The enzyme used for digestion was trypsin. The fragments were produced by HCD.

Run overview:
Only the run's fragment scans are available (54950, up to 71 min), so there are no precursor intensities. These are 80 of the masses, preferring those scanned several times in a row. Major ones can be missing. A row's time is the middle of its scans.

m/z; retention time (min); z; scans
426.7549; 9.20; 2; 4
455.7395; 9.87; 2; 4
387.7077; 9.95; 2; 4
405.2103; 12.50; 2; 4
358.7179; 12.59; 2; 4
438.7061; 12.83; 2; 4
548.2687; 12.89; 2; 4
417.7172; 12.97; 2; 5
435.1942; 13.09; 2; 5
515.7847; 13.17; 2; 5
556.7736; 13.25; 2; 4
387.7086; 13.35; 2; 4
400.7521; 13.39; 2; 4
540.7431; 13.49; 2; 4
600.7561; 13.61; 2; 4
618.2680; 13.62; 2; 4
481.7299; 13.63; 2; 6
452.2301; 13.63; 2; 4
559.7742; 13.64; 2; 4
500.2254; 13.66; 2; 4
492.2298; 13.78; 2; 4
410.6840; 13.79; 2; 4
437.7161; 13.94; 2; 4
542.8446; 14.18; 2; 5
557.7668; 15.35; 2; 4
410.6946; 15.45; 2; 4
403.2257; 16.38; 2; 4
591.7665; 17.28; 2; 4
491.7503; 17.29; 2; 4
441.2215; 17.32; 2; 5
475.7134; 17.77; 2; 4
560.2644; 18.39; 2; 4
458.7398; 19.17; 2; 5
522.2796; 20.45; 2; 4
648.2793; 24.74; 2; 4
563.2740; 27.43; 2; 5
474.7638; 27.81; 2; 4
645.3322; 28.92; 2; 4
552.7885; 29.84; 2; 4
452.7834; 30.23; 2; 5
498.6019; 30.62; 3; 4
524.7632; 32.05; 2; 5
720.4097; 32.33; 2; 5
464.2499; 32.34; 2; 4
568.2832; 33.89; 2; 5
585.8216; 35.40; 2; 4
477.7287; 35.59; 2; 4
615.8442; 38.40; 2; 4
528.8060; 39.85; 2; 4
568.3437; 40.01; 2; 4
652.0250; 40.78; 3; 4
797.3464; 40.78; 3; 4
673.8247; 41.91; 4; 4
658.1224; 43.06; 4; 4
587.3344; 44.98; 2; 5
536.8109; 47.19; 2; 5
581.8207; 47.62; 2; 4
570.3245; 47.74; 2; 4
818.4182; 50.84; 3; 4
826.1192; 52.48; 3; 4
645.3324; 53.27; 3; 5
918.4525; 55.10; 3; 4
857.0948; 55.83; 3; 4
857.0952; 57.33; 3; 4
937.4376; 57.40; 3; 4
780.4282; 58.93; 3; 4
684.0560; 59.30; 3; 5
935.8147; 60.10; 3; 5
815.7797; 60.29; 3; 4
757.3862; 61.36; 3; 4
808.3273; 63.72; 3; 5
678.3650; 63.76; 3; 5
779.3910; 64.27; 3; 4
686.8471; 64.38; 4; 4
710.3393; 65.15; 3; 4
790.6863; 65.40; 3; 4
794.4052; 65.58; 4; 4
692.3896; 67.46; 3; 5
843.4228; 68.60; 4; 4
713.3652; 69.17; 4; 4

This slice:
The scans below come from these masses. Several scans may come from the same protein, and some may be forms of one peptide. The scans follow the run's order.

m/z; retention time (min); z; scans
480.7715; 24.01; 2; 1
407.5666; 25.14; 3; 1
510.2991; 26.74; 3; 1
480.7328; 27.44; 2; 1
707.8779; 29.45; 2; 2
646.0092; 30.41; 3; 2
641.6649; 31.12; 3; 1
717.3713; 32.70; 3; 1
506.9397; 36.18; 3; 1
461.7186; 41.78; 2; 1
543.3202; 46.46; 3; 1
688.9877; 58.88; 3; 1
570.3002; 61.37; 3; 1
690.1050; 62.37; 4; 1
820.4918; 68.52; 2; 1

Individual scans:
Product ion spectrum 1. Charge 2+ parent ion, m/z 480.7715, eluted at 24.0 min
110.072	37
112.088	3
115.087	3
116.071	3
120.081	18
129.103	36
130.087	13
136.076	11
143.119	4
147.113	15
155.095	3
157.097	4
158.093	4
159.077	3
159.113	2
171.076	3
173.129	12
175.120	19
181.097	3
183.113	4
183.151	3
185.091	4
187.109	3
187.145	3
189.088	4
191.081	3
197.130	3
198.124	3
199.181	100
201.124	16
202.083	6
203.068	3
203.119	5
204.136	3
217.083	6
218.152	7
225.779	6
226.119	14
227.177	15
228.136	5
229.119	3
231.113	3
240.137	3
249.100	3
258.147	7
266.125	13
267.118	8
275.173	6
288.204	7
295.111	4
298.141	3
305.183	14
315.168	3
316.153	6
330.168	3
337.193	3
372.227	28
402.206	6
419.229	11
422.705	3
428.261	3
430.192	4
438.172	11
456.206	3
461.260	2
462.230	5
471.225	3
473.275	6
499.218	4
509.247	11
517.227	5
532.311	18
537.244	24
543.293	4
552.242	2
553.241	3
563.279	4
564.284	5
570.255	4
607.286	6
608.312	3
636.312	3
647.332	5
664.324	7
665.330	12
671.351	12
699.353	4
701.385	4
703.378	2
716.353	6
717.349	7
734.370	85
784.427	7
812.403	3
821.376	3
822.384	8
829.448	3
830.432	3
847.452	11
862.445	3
Peaks accounted for:
| m/z | ion |
|---|---|
| 147.113 | y(1) |
| 218.152 | y(2) |
| 305.183 | y(3) |
| 419.229 | y(4) |
| 532.311 | y(5) |
| 647.332 | y(6) |
| 734.370 | y(7) |
| 847.452 | y(8) |
| 227.177 | b(2) |
| 129.103 | y(1)-H2O |
| 130.087 | y(1)-NH3 |
| 201.124 | y(2)-NH3 |
| 402.206 | y(4)-NH3 |
| 258.147 | y(5)-NH3^2 |
| 315.168 | y(6)-H2O^2 |
| 716.353 | y(7)-H2O |
| 717.349 | y(7)-NH3 |
| 829.448 | y(8)-H2O |
| 830.432 | y(8)-NH3 |
| 199.181 | a(2) |
| 298.141 | int ISD-H2O |
| 316.153 | int ISD |
| 430.192 | int SDLN |
Hits:
1. LISDLNSAK (very high, 99%)

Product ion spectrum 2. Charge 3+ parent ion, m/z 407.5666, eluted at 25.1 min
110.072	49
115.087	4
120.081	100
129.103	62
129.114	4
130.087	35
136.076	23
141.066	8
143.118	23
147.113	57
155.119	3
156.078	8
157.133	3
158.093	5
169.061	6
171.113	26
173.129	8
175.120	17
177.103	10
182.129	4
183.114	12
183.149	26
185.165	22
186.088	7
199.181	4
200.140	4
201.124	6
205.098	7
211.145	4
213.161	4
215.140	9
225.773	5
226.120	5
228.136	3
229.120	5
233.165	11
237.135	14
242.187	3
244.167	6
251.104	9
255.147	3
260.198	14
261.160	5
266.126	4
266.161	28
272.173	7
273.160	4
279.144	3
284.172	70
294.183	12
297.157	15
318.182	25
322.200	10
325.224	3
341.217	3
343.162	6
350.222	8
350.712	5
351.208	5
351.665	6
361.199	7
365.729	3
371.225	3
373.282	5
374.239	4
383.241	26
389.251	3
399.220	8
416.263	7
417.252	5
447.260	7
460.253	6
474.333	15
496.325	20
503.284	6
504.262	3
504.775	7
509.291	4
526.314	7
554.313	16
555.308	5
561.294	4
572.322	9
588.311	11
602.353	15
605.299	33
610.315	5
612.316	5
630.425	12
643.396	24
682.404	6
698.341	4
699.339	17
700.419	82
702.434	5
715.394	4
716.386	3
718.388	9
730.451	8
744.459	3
Peaks accounted for:
| m/z | ion |
|---|---|
| 147.113 | y(1) |
| 260.198 | y(2) |
| 374.239 | y(3) |
| 503.284 | y(4) |
| 602.353 | y(5) |
| 730.451 | y(6) |
| 365.729 | y(6)^2 |
| 447.260 | y(7)^2 |
| 504.775 | y(8)^2 |
| 213.161 | b(2) |
| 129.103 | y(1)-H2O |
| 130.087 | y(1)-NH3 |
| 242.187 | y(2)-H2O |
| 185.165 | a(2) |
| 136.076 | immonium Y |
Hits:
1. VIDYKVENIK (very high, 99%)

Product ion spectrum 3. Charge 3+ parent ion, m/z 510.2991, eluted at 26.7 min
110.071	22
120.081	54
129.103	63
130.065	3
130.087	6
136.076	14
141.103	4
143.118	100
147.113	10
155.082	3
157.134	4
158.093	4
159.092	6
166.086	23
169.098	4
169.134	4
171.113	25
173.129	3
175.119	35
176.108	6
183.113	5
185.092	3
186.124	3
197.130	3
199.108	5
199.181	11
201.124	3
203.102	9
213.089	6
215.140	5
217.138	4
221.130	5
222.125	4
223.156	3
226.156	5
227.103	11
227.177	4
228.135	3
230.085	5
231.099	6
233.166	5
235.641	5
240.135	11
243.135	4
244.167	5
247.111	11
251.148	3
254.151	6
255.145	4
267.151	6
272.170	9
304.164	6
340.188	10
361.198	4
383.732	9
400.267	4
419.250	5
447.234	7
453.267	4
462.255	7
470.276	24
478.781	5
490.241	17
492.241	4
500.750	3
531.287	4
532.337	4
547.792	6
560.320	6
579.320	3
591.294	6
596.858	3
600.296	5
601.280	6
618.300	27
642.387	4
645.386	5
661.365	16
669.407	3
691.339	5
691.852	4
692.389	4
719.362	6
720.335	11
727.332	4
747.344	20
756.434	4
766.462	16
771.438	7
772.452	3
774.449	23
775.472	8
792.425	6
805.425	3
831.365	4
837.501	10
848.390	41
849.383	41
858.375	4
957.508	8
Peaks accounted for:
| m/z | ion |
|---|---|
| 175.119 | y(1) |
| 272.170 | y(2) |
| 470.276 | y(4) |
| 235.641 | y(4)^2 |
| 669.407 | y(6) |
| 766.462 | y(7) |
| 383.732 | y(7)^2 |
| 837.501 | y(8) |
| 419.250 | y(8)^2 |
| 532.337 | y(10)^2 |
| 596.858 | y(11)^2 |
| 645.386 | y(12)^2 |
| 240.135 | b(2) |
| 169.098 | b(3)^2 |
| 579.320 | b(5) |
| 692.389 | b(6) |
| 158.093 | y(1)-NH3 |
| 255.145 | y(2)-NH3 |
| 222.125 | b(2)-H2O |
Hits:
1. (pyro)-QKPELIAPAKPTPR (very high, 99%)

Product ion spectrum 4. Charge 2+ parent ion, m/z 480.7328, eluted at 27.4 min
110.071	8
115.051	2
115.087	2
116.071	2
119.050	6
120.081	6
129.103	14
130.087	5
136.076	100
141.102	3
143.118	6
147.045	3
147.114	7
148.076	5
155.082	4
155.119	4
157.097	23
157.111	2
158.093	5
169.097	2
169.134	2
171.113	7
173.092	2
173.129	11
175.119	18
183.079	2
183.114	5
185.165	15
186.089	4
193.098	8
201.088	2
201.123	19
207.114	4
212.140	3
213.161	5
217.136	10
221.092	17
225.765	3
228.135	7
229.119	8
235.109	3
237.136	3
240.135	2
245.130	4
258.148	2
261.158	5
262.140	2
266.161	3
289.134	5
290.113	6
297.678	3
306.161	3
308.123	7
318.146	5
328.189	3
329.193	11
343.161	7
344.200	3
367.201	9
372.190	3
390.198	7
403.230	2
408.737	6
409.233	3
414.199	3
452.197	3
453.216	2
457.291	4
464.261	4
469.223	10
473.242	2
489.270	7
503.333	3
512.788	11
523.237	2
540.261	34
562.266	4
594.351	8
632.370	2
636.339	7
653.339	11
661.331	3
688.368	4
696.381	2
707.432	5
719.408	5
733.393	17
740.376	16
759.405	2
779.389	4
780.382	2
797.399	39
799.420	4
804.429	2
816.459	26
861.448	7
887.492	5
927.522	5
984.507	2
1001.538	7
Peaks accounted for:
| m/z | ion |
|---|---|
| 175.119 | y(1) |
| 306.161 | y(2) |
| 469.223 | y(3) |
| 540.261 | y(4) |
| 653.339 | y(5) |
| 740.376 | y(6) |
| 797.399 | y(7) |
| 221.092 | b(2) |
| 308.123 | b(3) |
| 158.093 | y(1)-NH3 |
| 289.134 | y(2)-NH3 |
| 452.197 | y(3)-NH3 |
| 523.237 | y(4)-NH3 |
| 779.389 | y(7)-H2O |
| 390.198 | y(7)-H2O^2 |
| 290.113 | b(3)-H2O |
| 193.098 | a(2) |
| 173.129 | int SI-CO |
| 183.114 | int SI-H2O |
| 201.123 | int SI |
| 207.114 | int AY-CO |
| 235.109 | int AY |
| 136.076 | immonium Y |
Hits:
1. YGSIAYMR (very high, 99%)

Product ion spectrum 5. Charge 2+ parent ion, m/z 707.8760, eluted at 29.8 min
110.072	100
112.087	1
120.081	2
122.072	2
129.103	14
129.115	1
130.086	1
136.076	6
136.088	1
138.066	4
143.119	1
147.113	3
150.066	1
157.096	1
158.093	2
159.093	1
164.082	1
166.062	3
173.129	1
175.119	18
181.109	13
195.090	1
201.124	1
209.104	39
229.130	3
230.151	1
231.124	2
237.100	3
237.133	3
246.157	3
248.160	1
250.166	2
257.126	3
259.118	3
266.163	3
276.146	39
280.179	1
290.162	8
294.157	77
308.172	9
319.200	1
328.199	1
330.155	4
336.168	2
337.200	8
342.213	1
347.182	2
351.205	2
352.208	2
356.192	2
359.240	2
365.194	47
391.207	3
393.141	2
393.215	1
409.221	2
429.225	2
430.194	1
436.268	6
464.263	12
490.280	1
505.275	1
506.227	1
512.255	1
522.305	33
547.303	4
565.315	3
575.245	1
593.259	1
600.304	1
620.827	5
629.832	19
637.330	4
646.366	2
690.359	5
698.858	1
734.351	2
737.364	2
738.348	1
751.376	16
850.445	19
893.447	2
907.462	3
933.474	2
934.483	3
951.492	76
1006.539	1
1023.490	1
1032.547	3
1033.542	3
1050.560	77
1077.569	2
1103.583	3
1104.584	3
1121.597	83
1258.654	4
Peaks accounted for:
| m/z | ion |
|---|---|
| 175.119 | y(1) |
| 246.157 | y(2) |
| 359.240 | y(3) |
| 522.305 | y(4) |
| 637.330 | y(5) |
| 751.376 | y(6) |
| 850.445 | y(7) |
| 951.492 | y(8) |
| 1050.560 | y(9) |
| 1121.597 | y(10) |
| 1258.654 | y(11) |
| 629.832 | y(11)^2 |
| 157.096 | b(2) |
| 294.157 | b(3) |
| 365.194 | b(4) |
| 464.263 | b(5) |
| 565.315 | b(6) |
| 893.447 | b(9) |
| 620.827 | b(12)^2 |
| 158.093 | y(1)-NH3 |
| 229.130 | y(2)-NH3 |
| 342.213 | y(3)-NH3 |
| 505.275 | y(4)-NH3 |
| 734.351 | y(6)-NH3 |
| 933.474 | y(8)-H2O |
| 1032.547 | y(9)-H2O |
| 1033.542 | y(9)-NH3 |
| 1103.583 | y(10)-H2O |
| 276.146 | b(3)-H2O |
| 347.182 | b(4)-H2O |
| 547.303 | b(6)-H2O |
| 646.366 | b(7)-H2O |
| 129.103 | a(2) |
| 266.163 | a(3) |
| 337.200 | a(4) |
| 436.268 | a(5) |
| 173.129 | int VT-CO |
| 181.109 | int HA-CO |
| 201.124 | int VT |
| 209.104 | int HA |
| 237.133 | int VH |
| 308.172 | int VHA |
| 393.141 | int NDY |
| 409.221 | int HAVT |
| 430.194 | int TVND |
| 506.227 | int NDYL |
| 110.072 | immonium H |
| 112.087 | immonium R-NH3 |
| 129.115 | immonium R |
| 136.076 | immonium Y |
| 1104.584 | y(10)-H2O+i |
Hits:
1. GVHAVTVNDYLAR (very high, 99%)

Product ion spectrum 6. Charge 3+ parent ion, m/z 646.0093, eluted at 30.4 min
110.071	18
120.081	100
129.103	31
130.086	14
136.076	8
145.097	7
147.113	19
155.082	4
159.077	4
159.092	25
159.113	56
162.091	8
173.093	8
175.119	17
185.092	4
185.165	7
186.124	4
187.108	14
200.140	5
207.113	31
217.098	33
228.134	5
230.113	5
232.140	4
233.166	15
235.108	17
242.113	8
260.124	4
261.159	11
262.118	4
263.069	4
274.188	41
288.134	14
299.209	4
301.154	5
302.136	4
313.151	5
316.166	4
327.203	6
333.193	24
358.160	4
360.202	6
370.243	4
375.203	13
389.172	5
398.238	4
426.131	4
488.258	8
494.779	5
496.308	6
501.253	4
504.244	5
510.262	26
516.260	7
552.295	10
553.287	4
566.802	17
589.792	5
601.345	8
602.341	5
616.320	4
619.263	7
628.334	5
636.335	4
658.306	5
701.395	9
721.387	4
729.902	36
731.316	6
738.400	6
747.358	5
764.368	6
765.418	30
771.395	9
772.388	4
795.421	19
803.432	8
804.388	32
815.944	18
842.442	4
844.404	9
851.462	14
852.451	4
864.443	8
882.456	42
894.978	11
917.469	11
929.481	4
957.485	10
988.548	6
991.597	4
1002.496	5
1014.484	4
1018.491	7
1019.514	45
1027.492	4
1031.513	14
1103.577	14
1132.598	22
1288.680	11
Peaks accounted for:
| m/z | ion |
|---|---|
| 175.119 | y(1) |
| 232.140 | y(2) |
| 360.202 | y(3) |
| 488.258 | y(4) |
| 601.345 | y(5) |
| 738.400 | y(6) |
| 795.421 | y(7) |
| 882.456 | y(8) |
| 1019.514 | y(9) |
| 510.262 | y(9)^2 |
| 1132.598 | y(10) |
| 566.802 | y(10)^2 |
| 1288.680 | y(12) |
| 701.395 | y(13)^2 |
| 729.902 | y(14)^2 |
| 765.418 | y(15)^2 |
| 815.944 | y(16)^2 |
| 851.462 | y(17)^2 |
| 894.978 | y(18)^2 |
| 235.108 | b(2) |
| 864.443 | y(8)-H2O |
| 1002.496 | y(9)-NH3 |
| 501.253 | y(9)-H2O^2 |
| 636.335 | y(12)-NH3^2 |
| 217.098 | b(2)-H2O |
| 288.134 | b(3)-H2O |
| 207.113 | a(2) |
| 145.097 | int AT-CO |
| 155.082 | int AT-H2O |
| 159.077 | int SA |
| 173.093 | int AT |
| 228.134 | int GLG |
| 230.113 | int TAG |
| 242.113 | int SAT-H2O |
| 260.124 | int SAT |
| 327.203 | int GLGV |
| 110.071 | immonium H |
| 120.081 | immonium F |
Hits:
1. FSATAGLGVIHSGHLQQGR (very high, 99%)
Further peaks fit a co-eluting peptide: LFNLGKDDDVR, charge 2, m/z 646.34; its peaks: b(2) 261.159, y(2) 274.188, b(3) 375.203, y(4) 504.244, y(7) 804.388, y(8) 917.469, b(9) 1018.491, y(9) 1031.513

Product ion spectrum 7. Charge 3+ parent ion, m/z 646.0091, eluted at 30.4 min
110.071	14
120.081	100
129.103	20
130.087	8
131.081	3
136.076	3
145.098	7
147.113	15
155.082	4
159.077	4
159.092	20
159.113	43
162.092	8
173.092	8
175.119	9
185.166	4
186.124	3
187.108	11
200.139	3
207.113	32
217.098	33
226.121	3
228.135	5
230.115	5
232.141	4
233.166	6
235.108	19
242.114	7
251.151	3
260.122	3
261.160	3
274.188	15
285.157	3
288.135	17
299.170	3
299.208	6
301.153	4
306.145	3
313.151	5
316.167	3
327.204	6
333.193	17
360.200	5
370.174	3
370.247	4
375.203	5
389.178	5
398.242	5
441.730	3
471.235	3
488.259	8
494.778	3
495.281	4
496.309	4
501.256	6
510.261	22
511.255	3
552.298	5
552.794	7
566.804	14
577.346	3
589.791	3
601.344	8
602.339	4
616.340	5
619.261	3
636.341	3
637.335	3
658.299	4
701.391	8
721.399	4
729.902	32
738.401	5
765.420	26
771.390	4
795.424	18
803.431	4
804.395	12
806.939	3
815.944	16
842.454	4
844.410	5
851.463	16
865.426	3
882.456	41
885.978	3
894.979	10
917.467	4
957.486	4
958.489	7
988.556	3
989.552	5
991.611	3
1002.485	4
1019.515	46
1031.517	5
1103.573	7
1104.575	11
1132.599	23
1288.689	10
The same precursor as scan 6 and at about the same time. The peaks in common include scan 6's y(10)^2, y(12), y(13)^2, y(14)^2, y(15)^2, y(16)^2, y(17)^2 and y(18)^2.
Peaks accounted for:
| m/z | ion |
|---|---|
| 175.119 | y(1) |
| 232.141 | y(2) |
| 360.200 | y(3) |
| 488.259 | y(4) |
| 601.344 | y(5) |
| 738.401 | y(6) |
| 795.424 | y(7) |
| 882.456 | y(8) |
| 441.730 | y(8)^2 |
| 1019.515 | y(9) |
| 510.261 | y(9)^2 |
| 1132.599 | y(10) |
| 566.804 | y(10)^2 |
| 616.340 | y(11)^2 |
| 1288.689 | y(12) |
| 701.391 | y(13)^2 |
| 729.902 | y(14)^2 |
| 765.420 | y(15)^2 |
| 815.944 | y(16)^2 |
| 851.463 | y(17)^2 |
| 894.979 | y(18)^2 |
| 235.108 | b(2) |
| 306.145 | b(3) |
| 471.235 | y(4)-NH3 |
| 865.426 | y(8)-NH3 |
| 1002.485 | y(9)-NH3 |
| 501.256 | y(9)-H2O^2 |
| 636.341 | y(12)-NH3^2 |
| 806.939 | y(16)-H2O^2 |
| 842.454 | y(17)-H2O^2 |
| 885.978 | y(18)-H2O^2 |
| 217.098 | b(2)-H2O |
| 288.135 | b(3)-H2O |
| 389.178 | b(4)-H2O |
| 207.113 | a(2) |
| 131.081 | int SA-CO |
| 145.098 | int AT-CO |
| 155.082 | int AT-H2O |
| 159.077 | int SA |
| 173.092 | int AT |
| 228.135 | int GLG |
| 230.115 | int TAG |
| 251.151 | int IH |
| 299.170 | int AGLG |
| 301.153 | int ATAG |
| 327.204 | int GLGV |
| 110.071 | immonium H |
| 120.081 | immonium F |
Hits:
1. FSATAGLGVIHSGHLQQGR (very high, 99%)

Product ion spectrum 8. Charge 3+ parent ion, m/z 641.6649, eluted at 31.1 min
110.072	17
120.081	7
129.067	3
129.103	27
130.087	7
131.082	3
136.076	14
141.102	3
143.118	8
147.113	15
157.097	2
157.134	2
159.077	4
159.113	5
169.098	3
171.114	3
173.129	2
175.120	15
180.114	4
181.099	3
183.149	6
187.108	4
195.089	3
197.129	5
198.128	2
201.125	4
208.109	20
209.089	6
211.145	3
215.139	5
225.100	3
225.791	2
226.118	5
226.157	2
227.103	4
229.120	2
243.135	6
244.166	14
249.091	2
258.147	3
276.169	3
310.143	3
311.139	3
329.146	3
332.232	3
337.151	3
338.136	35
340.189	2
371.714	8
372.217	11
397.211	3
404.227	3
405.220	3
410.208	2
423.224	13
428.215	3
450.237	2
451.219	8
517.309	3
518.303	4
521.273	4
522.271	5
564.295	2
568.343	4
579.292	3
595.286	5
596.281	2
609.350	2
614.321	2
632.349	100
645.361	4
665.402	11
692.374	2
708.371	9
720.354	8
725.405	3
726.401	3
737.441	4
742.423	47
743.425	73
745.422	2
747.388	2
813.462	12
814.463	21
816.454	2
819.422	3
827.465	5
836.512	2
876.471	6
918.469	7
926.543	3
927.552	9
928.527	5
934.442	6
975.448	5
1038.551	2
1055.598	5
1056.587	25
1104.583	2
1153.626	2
Peaks accounted for:
| m/z | ion |
|---|---|
| 147.113 | y(1) |
| 332.232 | y(3) |
| 518.303 | y(5) |
| 720.354 | y(7) |
| 819.422 | y(8) |
| 410.208 | y(8)^2 |
| 934.442 | y(9) |
| 918.469 | y(18)^2 |
| 159.077 | b(2) |
| 595.286 | b(6) |
| 708.371 | b(7) |
| 876.471 | b(9) |
| 1104.583 | b(11) |
| 129.103 | y(1)-H2O |
| 130.087 | y(1)-NH3 |
| 131.082 | a(2) |
| 110.072 | immonium H |
Hits:
1. SAEAHVLPALDVSDADGKK (high, 90%)

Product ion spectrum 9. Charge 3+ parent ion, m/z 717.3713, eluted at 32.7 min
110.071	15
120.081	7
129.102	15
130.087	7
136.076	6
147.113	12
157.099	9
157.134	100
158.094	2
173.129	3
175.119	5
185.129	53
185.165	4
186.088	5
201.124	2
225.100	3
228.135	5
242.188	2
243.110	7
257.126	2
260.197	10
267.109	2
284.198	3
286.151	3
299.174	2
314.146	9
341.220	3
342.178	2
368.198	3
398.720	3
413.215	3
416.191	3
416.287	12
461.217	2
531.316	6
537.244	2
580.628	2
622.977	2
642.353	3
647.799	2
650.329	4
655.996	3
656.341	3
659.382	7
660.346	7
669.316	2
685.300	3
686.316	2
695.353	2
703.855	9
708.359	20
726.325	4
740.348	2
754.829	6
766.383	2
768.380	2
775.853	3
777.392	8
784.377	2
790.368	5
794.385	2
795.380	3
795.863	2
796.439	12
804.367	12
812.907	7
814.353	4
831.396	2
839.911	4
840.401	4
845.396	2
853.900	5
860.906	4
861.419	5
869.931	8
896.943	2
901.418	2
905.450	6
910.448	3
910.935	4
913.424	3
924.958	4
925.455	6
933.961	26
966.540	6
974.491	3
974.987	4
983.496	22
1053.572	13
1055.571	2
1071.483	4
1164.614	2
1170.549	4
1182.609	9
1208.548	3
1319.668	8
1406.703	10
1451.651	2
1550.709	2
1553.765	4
Peaks accounted for:
| m/z | ion |
|---|---|
| 147.113 | y(1) |
| 260.197 | y(2) |
| 416.287 | y(4) |
| 531.316 | y(5) |
| 796.439 | y(7) |
| 398.720 | y(7)^2 |
| 966.540 | y(9) |
| 1053.572 | y(10) |
| 1182.609 | y(11) |
| 1319.668 | y(12) |
| 660.346 | y(12)^2 |
| 1406.703 | y(13) |
| 703.855 | y(13)^2 |
| 1553.765 | y(14) |
| 777.392 | y(14)^2 |
| 812.907 | y(15)^2 |
| 869.931 | y(16)^2 |
| 905.450 | y(17)^2 |
| 933.961 | y(18)^2 |
| 622.977 | y(18)^3 |
| 983.496 | y(19)^2 |
| 655.996 | y(19)^3 |
| 185.129 | b(2) |
| 284.198 | b(3) |
| 341.220 | b(4) |
| 129.102 | y(1)-H2O |
| 130.087 | y(1)-NH3 |
| 242.188 | y(2)-H2O |
| 642.353 | y(6)-NH3 |
| 1164.614 | y(11)-H2O |
| 768.380 | y(14)-H2O^2 |
| 861.419 | y(16)-NH3^2 |
| 896.943 | y(17)-NH3^2 |
| 924.958 | y(18)-H2O^2 |
| 925.455 | y(18)-NH3^2 |
| 974.491 | y(19)-H2O^2 |
| 974.987 | y(19)-NH3^2 |
| 157.134 | a(2) |
| 157.099 | int VG |
| 158.094 | int AN-CO |
| 186.088 | int AN |
| 225.100 | int SH |
| 228.135 | int VGA |
| 243.110 | int GAN |
| 257.126 | int ANA |
| 267.109 | int HE |
| 314.146 | int GANA |
| 342.178 | int VGAN |
| 110.071 | immonium H |
| 120.081 | immonium F |
Hits:
1. AIVGANAFSHESGIHQDGVLK (very high, 99%)

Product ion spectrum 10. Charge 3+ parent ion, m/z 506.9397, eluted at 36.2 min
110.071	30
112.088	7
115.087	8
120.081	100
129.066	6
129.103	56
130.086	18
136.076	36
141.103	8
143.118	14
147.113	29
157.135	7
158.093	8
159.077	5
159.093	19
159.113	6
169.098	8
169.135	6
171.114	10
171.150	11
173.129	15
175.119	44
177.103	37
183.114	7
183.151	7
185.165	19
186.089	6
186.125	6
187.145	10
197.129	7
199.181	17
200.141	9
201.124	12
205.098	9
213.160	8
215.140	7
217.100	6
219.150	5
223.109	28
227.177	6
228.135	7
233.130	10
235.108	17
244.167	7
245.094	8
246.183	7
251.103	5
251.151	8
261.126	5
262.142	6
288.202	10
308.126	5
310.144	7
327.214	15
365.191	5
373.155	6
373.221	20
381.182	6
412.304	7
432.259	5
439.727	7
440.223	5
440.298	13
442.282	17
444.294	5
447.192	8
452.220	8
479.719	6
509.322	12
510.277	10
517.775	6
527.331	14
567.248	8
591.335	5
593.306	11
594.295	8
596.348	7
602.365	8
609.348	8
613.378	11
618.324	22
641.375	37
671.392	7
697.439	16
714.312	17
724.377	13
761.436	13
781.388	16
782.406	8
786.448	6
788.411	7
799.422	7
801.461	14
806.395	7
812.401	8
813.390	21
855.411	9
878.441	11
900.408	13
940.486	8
Peaks accounted for:
| m/z | ion |
|---|---|
| 147.113 | y(1) |
| 246.183 | y(2) |
| 432.259 | y(3) |
| 618.324 | y(5) |
| 781.388 | y(6) |
| 878.441 | y(7) |
| 439.727 | y(7)^2 |
| 327.214 | b(3) |
| 440.298 | b(4) |
| 527.331 | b(5) |
| 641.375 | b(6) |
| 129.103 | y(1)-H2O |
| 130.086 | y(1)-NH3 |
| 120.081 | b(2)-NH3^2 |
| 509.322 | b(5)-H2O |
| 412.304 | a(4) |
| 613.378 | a(6) |
| 112.088 | immonium R-NH3 |
| 136.076 | immonium Y |
| 159.093 | immonium W |
Hits:
1. RVALSNPYGEWVK (very high, 99%)

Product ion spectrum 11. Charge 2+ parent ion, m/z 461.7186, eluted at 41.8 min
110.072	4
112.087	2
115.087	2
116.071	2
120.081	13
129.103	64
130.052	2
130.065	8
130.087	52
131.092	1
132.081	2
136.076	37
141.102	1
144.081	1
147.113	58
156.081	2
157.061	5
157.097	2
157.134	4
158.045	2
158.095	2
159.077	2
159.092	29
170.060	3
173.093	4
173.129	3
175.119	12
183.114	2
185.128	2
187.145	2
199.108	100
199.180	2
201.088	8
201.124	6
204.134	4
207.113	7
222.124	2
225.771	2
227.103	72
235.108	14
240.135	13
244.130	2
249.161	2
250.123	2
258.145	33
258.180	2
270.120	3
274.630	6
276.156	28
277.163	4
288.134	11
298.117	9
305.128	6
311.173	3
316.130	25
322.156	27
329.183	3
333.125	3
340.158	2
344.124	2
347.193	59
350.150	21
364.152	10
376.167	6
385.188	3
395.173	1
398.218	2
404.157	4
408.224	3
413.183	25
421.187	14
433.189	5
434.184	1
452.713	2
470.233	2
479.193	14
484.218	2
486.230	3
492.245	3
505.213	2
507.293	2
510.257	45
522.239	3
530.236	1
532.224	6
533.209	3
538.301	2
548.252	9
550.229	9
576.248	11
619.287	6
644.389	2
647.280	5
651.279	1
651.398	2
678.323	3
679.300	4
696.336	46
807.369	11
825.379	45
Peaks accounted for:
| m/z | ion |
|---|---|
| 147.113 | y(1) |
| 276.156 | y(2) |
| 347.193 | y(3) |
| 510.257 | y(4) |
| 696.336 | y(5) |
| 825.379 | y(6) |
| 227.103 | b(2) |
| 413.183 | b(3) |
| 576.248 | b(4) |
| 647.280 | b(5) |
| 129.103 | y(1)-H2O |
| 130.087 | y(1)-NH3 |
| 258.145 | y(2)-H2O |
| 329.183 | y(3)-H2O |
| 492.245 | y(4)-H2O |
| 678.323 | y(5)-H2O |
| 340.158 | y(5)-NH3^2 |
| 807.369 | y(6)-H2O |
| 395.173 | b(3)-H2O |
| 199.108 | a(2) |
| 385.188 | a(3) |
| 548.252 | a(4) |
| 619.287 | a(5) |
| 452.713 | parent-H2O^2 |
| 173.093 | int AE-CO |
| 201.088 | int AE |
| 207.113 | int YA-CO |
| 235.108 | int YA |
| 288.134 | int EW-CO |
| 298.117 | int EW-H2O |
| 316.130 | int EW |
| 322.156 | int WY-CO |
| 350.150 | int WY |
| 364.152 | int YAE |
| 421.187 | int WYA |
| 479.193 | int EWY |
| 550.229 | int EWYA |
| 136.076 | immonium Y |
| 159.092 | immonium W |
| 131.092 | y(1)-NH3+i |
Hits:
1. PEWYAEK (very high, 99%)

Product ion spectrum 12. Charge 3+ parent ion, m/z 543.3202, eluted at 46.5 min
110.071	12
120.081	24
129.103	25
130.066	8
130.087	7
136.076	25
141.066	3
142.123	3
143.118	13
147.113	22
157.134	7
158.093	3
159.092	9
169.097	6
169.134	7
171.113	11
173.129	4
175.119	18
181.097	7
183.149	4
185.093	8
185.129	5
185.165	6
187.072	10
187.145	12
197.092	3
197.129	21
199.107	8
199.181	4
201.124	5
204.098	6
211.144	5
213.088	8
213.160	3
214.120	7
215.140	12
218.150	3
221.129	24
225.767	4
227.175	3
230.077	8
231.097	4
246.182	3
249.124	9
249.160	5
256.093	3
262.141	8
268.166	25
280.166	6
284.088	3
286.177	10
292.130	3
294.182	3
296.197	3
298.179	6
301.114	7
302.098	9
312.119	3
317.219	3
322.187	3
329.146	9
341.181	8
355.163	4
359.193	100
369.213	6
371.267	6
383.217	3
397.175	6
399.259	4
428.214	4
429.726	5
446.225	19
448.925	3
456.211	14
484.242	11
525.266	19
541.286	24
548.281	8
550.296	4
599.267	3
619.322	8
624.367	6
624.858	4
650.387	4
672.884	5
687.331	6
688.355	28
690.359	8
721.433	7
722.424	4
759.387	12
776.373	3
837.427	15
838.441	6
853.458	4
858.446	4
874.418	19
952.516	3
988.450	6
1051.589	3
Peaks accounted for:
| m/z | ion |
|---|---|
| 147.113 | y(1) |
| 246.182 | y(2) |
| 853.458 | y(7) |
| 952.516 | y(8) |
| 1051.589 | y(9) |
| 624.367 | y(11)^2 |
| 672.884 | y(12)^2 |
| 448.925 | y(12)^3 |
| 171.113 | b(2) |
| 129.103 | y(1)-H2O |
| 130.087 | y(1)-NH3 |
| 143.118 | a(2) |
| 110.071 | immonium H |
Hits:
1. GLLPPVVVNHDLQVK (high, 90%)

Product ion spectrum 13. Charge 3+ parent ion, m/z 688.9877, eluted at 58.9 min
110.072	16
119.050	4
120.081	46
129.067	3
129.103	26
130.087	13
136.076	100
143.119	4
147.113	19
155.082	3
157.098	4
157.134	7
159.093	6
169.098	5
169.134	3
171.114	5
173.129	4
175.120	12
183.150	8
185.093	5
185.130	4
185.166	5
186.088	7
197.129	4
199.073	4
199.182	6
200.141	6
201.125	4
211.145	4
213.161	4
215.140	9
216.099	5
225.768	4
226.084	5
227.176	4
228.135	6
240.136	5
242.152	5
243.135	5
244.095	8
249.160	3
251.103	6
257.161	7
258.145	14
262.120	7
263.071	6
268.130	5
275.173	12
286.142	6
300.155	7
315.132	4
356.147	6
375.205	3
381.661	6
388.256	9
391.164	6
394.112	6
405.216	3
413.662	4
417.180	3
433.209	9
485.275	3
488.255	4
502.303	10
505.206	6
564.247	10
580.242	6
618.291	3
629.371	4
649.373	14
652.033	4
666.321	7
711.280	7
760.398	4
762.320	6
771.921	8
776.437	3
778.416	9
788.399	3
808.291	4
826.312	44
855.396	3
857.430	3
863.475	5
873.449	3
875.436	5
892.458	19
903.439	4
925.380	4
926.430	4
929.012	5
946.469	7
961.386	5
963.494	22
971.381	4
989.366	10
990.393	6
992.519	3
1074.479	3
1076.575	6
Peaks accounted for:
| m/z | ion |
|---|---|
| 147.113 | y(1) |
| 275.173 | y(2) |
| 388.256 | y(3) |
| 502.303 | y(4) |
| 649.373 | y(5) |
| 778.416 | y(6) |
| 892.458 | y(7) |
| 963.494 | y(8) |
| 1076.575 | y(9) |
| 185.093 | b(2) |
| 286.142 | b(3) |
| 433.209 | b(4) |
| 564.247 | b(5) |
| 711.280 | b(6) |
| 826.312 | b(7) |
| 989.366 | b(8) |
| 129.103 | y(1)-H2O |
| 130.087 | y(1)-NH3 |
| 257.161 | y(2)-H2O |
| 485.275 | y(4)-NH3 |
| 243.135 | y(4)-NH3^2 |
| 760.398 | y(6)-H2O |
| 875.436 | y(7)-NH3 |
| 946.469 | y(8)-NH3 |
| 268.130 | b(3)-H2O |
| 762.320 | b(7)-CH4SO |
| 808.291 | b(7)-H2O |
| 925.380 | b(8)-CH4SO |
| 971.381 | b(8)-H2O |
| 157.098 | a(2) |
| 258.145 | a(3) |
| 405.216 | a(4) |
| 961.386 | a(8) |
| 157.134 | int LA-CO |
| 185.130 | int LA |
| 186.088 | int AN |
| 200.141 | int NI-CO |
| 216.099 | int NE-CO |
| 226.084 | int NE-H2O |
| 228.135 | int NI |
| 242.152 | int IQ |
| 244.095 | int NE |
| 262.120 | int FN |
| 263.071 | int M(ox)D |
| 315.132 | int ANE |
| 375.205 | int FNI |
| 391.164 | int NEF |
| 394.112 | int MM(ox)D |
| 505.206 | int NEFN |
| 120.081 | immonium F |
| 136.076 | immonium Y |
Hits:
1. PSTFMM(ox)DYLANEFNIQK (low, 55%)
2. PSTFM(ox)MDYLANEFNIQK (low, 40%)

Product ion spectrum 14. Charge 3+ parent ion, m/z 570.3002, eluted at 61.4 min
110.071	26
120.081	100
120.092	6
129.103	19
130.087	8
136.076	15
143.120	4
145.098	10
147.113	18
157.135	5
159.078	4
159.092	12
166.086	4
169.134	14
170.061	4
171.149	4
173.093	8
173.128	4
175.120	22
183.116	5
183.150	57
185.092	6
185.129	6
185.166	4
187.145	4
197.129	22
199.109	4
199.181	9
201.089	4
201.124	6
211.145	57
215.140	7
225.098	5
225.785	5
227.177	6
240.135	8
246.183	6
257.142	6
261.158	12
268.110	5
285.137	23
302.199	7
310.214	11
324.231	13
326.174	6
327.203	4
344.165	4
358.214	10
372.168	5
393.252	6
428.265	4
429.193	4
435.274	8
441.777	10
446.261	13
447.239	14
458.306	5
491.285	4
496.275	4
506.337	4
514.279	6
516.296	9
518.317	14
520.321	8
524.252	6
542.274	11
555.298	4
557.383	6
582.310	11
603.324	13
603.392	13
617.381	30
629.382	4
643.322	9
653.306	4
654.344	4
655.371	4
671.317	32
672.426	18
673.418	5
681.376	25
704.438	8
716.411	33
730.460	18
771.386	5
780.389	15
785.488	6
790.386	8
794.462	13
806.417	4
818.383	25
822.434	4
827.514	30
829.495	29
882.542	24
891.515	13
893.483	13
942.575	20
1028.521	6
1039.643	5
Peaks accounted for:
| m/z | ion |
|---|---|
| 175.120 | y(1) |
| 435.274 | y(3) |
| 582.310 | y(4) |
| 681.376 | y(5) |
| 794.462 | y(6) |
| 891.515 | y(7) |
| 446.261 | y(7)^2 |
| 285.137 | b(2) |
| 372.168 | b(3) |
| 429.193 | b(4) |
| 542.274 | b(5) |
| 671.317 | b(6) |
| 818.383 | b(7) |
| 1028.521 | b(9) |
| 617.381 | y(5)-CH4SO |
| 730.460 | y(6)-CH4SO |
| 827.514 | y(7)-CH4SO |
| 653.306 | b(6)-H2O |
| 555.298 | b(10)-H2O^2 |
| 257.142 | a(2) |
| 514.279 | a(5) |
| 643.322 | a(6) |
| 790.386 | a(7) |
| 358.214 | int FPL |
| 110.071 | immonium H |
| 120.081 | immonium F |
Hits:
1. FHSGLEFPLVM(ox)FIR (very high, 99%)
Further peaks fit a co-eluting peptide: VPLILGVWGGK, charge 2, m/z 569.85; its peaks: y(1) 147.113, b(2) 197.129, y(3) 261.158, b(3) 310.214, y(4) 447.239, y(6) 603.324, y(7) 716.411, y(8) 829.495, y(9) 942.575

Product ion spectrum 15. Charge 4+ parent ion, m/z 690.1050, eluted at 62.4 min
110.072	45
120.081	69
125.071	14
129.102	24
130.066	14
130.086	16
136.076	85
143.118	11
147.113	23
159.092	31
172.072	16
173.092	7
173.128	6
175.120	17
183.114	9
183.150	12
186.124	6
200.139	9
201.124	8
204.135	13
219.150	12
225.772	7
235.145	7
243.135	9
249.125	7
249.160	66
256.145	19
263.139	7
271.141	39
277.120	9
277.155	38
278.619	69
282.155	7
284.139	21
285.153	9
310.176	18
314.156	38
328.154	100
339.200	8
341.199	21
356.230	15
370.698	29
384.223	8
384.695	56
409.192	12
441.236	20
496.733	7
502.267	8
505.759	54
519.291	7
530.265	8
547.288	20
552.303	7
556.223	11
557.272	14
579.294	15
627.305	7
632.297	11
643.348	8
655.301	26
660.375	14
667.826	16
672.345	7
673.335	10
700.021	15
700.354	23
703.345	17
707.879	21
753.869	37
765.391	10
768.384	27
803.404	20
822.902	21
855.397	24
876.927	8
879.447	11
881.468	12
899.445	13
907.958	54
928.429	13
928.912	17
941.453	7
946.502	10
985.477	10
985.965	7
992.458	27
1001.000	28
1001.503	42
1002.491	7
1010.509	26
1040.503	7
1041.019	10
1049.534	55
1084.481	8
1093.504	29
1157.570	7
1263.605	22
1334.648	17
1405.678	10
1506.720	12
Peaks accounted for:
| m/z | ion |
|---|---|
| 147.113 | y(1) |
| 204.135 | y(2) |
| 341.199 | y(3) |
| 557.272 | y(5) |
| 707.879 | y(12)^2 |
| 765.391 | y(13)^2 |
| 822.902 | y(14)^2 |
| 879.447 | y(15)^2 |
| 907.958 | y(16)^2 |
| 1001.000 | y(17)^2 |
| 1049.534 | y(18)^2 |
| 700.021 | y(18)^3 |
| 277.155 | b(2) |
| 547.288 | b(5) |
| 660.375 | b(6) |
| 129.102 | y(1)-H2O |
| 130.086 | y(1)-NH3 |
| 186.124 | y(2)-H2O |
| 899.445 | y(16)-NH3^2 |
| 1041.019 | y(18)-NH3^2 |
| 530.265 | b(5)-NH3 |
| 643.348 | b(6)-NH3 |
| 249.160 | a(2) |
| 519.291 | a(5) |
| 271.141 | int VGN |
| 384.223 | int VGNI |
| 110.072 | immonium H |
| 120.081 | immonium F |
| 136.076 | immonium Y |
| 159.092 | immonium W |
| 700.354 | y(18)^3+i |
| 1001.503 | y(17)^2+i |
Hits:
1. IYVGNIPWGIDDARLEQLFSEHGK (very high, 99%)

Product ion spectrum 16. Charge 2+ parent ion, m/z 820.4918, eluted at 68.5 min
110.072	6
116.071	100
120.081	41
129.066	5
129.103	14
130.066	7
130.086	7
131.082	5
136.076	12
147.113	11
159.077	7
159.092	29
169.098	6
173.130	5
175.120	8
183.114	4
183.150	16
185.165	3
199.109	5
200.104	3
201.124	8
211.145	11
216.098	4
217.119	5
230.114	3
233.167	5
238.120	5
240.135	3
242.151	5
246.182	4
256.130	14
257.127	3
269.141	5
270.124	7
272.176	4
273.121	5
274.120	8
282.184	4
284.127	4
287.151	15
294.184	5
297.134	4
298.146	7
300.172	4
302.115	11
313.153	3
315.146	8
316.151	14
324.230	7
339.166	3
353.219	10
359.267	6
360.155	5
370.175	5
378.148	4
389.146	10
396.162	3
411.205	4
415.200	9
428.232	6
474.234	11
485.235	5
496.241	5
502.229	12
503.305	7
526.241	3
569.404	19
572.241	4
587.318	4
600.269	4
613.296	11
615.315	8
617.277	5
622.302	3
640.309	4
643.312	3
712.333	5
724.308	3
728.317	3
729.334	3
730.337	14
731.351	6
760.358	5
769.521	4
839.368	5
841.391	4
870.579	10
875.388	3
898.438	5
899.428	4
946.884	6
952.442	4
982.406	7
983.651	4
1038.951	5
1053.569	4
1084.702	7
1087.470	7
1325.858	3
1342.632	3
Peaks accounted for:
| m/z | ion |
|---|---|
| 147.113 | y(1) |
| 246.182 | y(2) |
| 359.267 | y(3) |
| 569.404 | y(5) |
| 769.521 | y(7) |
| 983.651 | y(9) |
| 1084.702 | y(10) |
| 315.146 | b(2) |
| 428.232 | b(3) |
| 129.103 | y(1)-H2O |
| 130.086 | y(1)-NH3 |
| 297.134 | b(2)-H2O |
| 411.205 | b(3)-NH3 |
| 640.309 | b(5)-NH3 |
| 1053.569 | b(9)-H2O |
| 287.151 | a(2) |
| 159.092 | immonium W |
Hits:
1. QWLQTITSLPILVK (very high, 99%)

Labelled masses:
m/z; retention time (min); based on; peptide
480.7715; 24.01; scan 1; LISDLNSAK
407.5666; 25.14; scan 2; VIDYKVENIK
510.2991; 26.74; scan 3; (pyro)-QKPELIAPAKPTPR
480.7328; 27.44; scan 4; YGSIAYMR
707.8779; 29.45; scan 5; GVHAVTVNDYLAR
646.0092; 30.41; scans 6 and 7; FSATAGLGVIHSGHLQQGR
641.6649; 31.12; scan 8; SAEAHVLPALDVSDADGKK
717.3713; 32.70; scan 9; AIVGANAFSHESGIHQDGVLK
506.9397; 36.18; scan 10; RVALSNPYGEWVK
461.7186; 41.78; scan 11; PEWYAEK
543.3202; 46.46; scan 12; GLLPPVVVNHDLQVK
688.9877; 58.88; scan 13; PSTFMM(ox)DYLANEFNIQK (site uncertain)
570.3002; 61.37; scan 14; FHSGLEFPLVM(ox)FIR
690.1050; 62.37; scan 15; IYVGNIPWGIDDARLEQLFSEHGK
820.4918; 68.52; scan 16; QWLQTITSLPILVK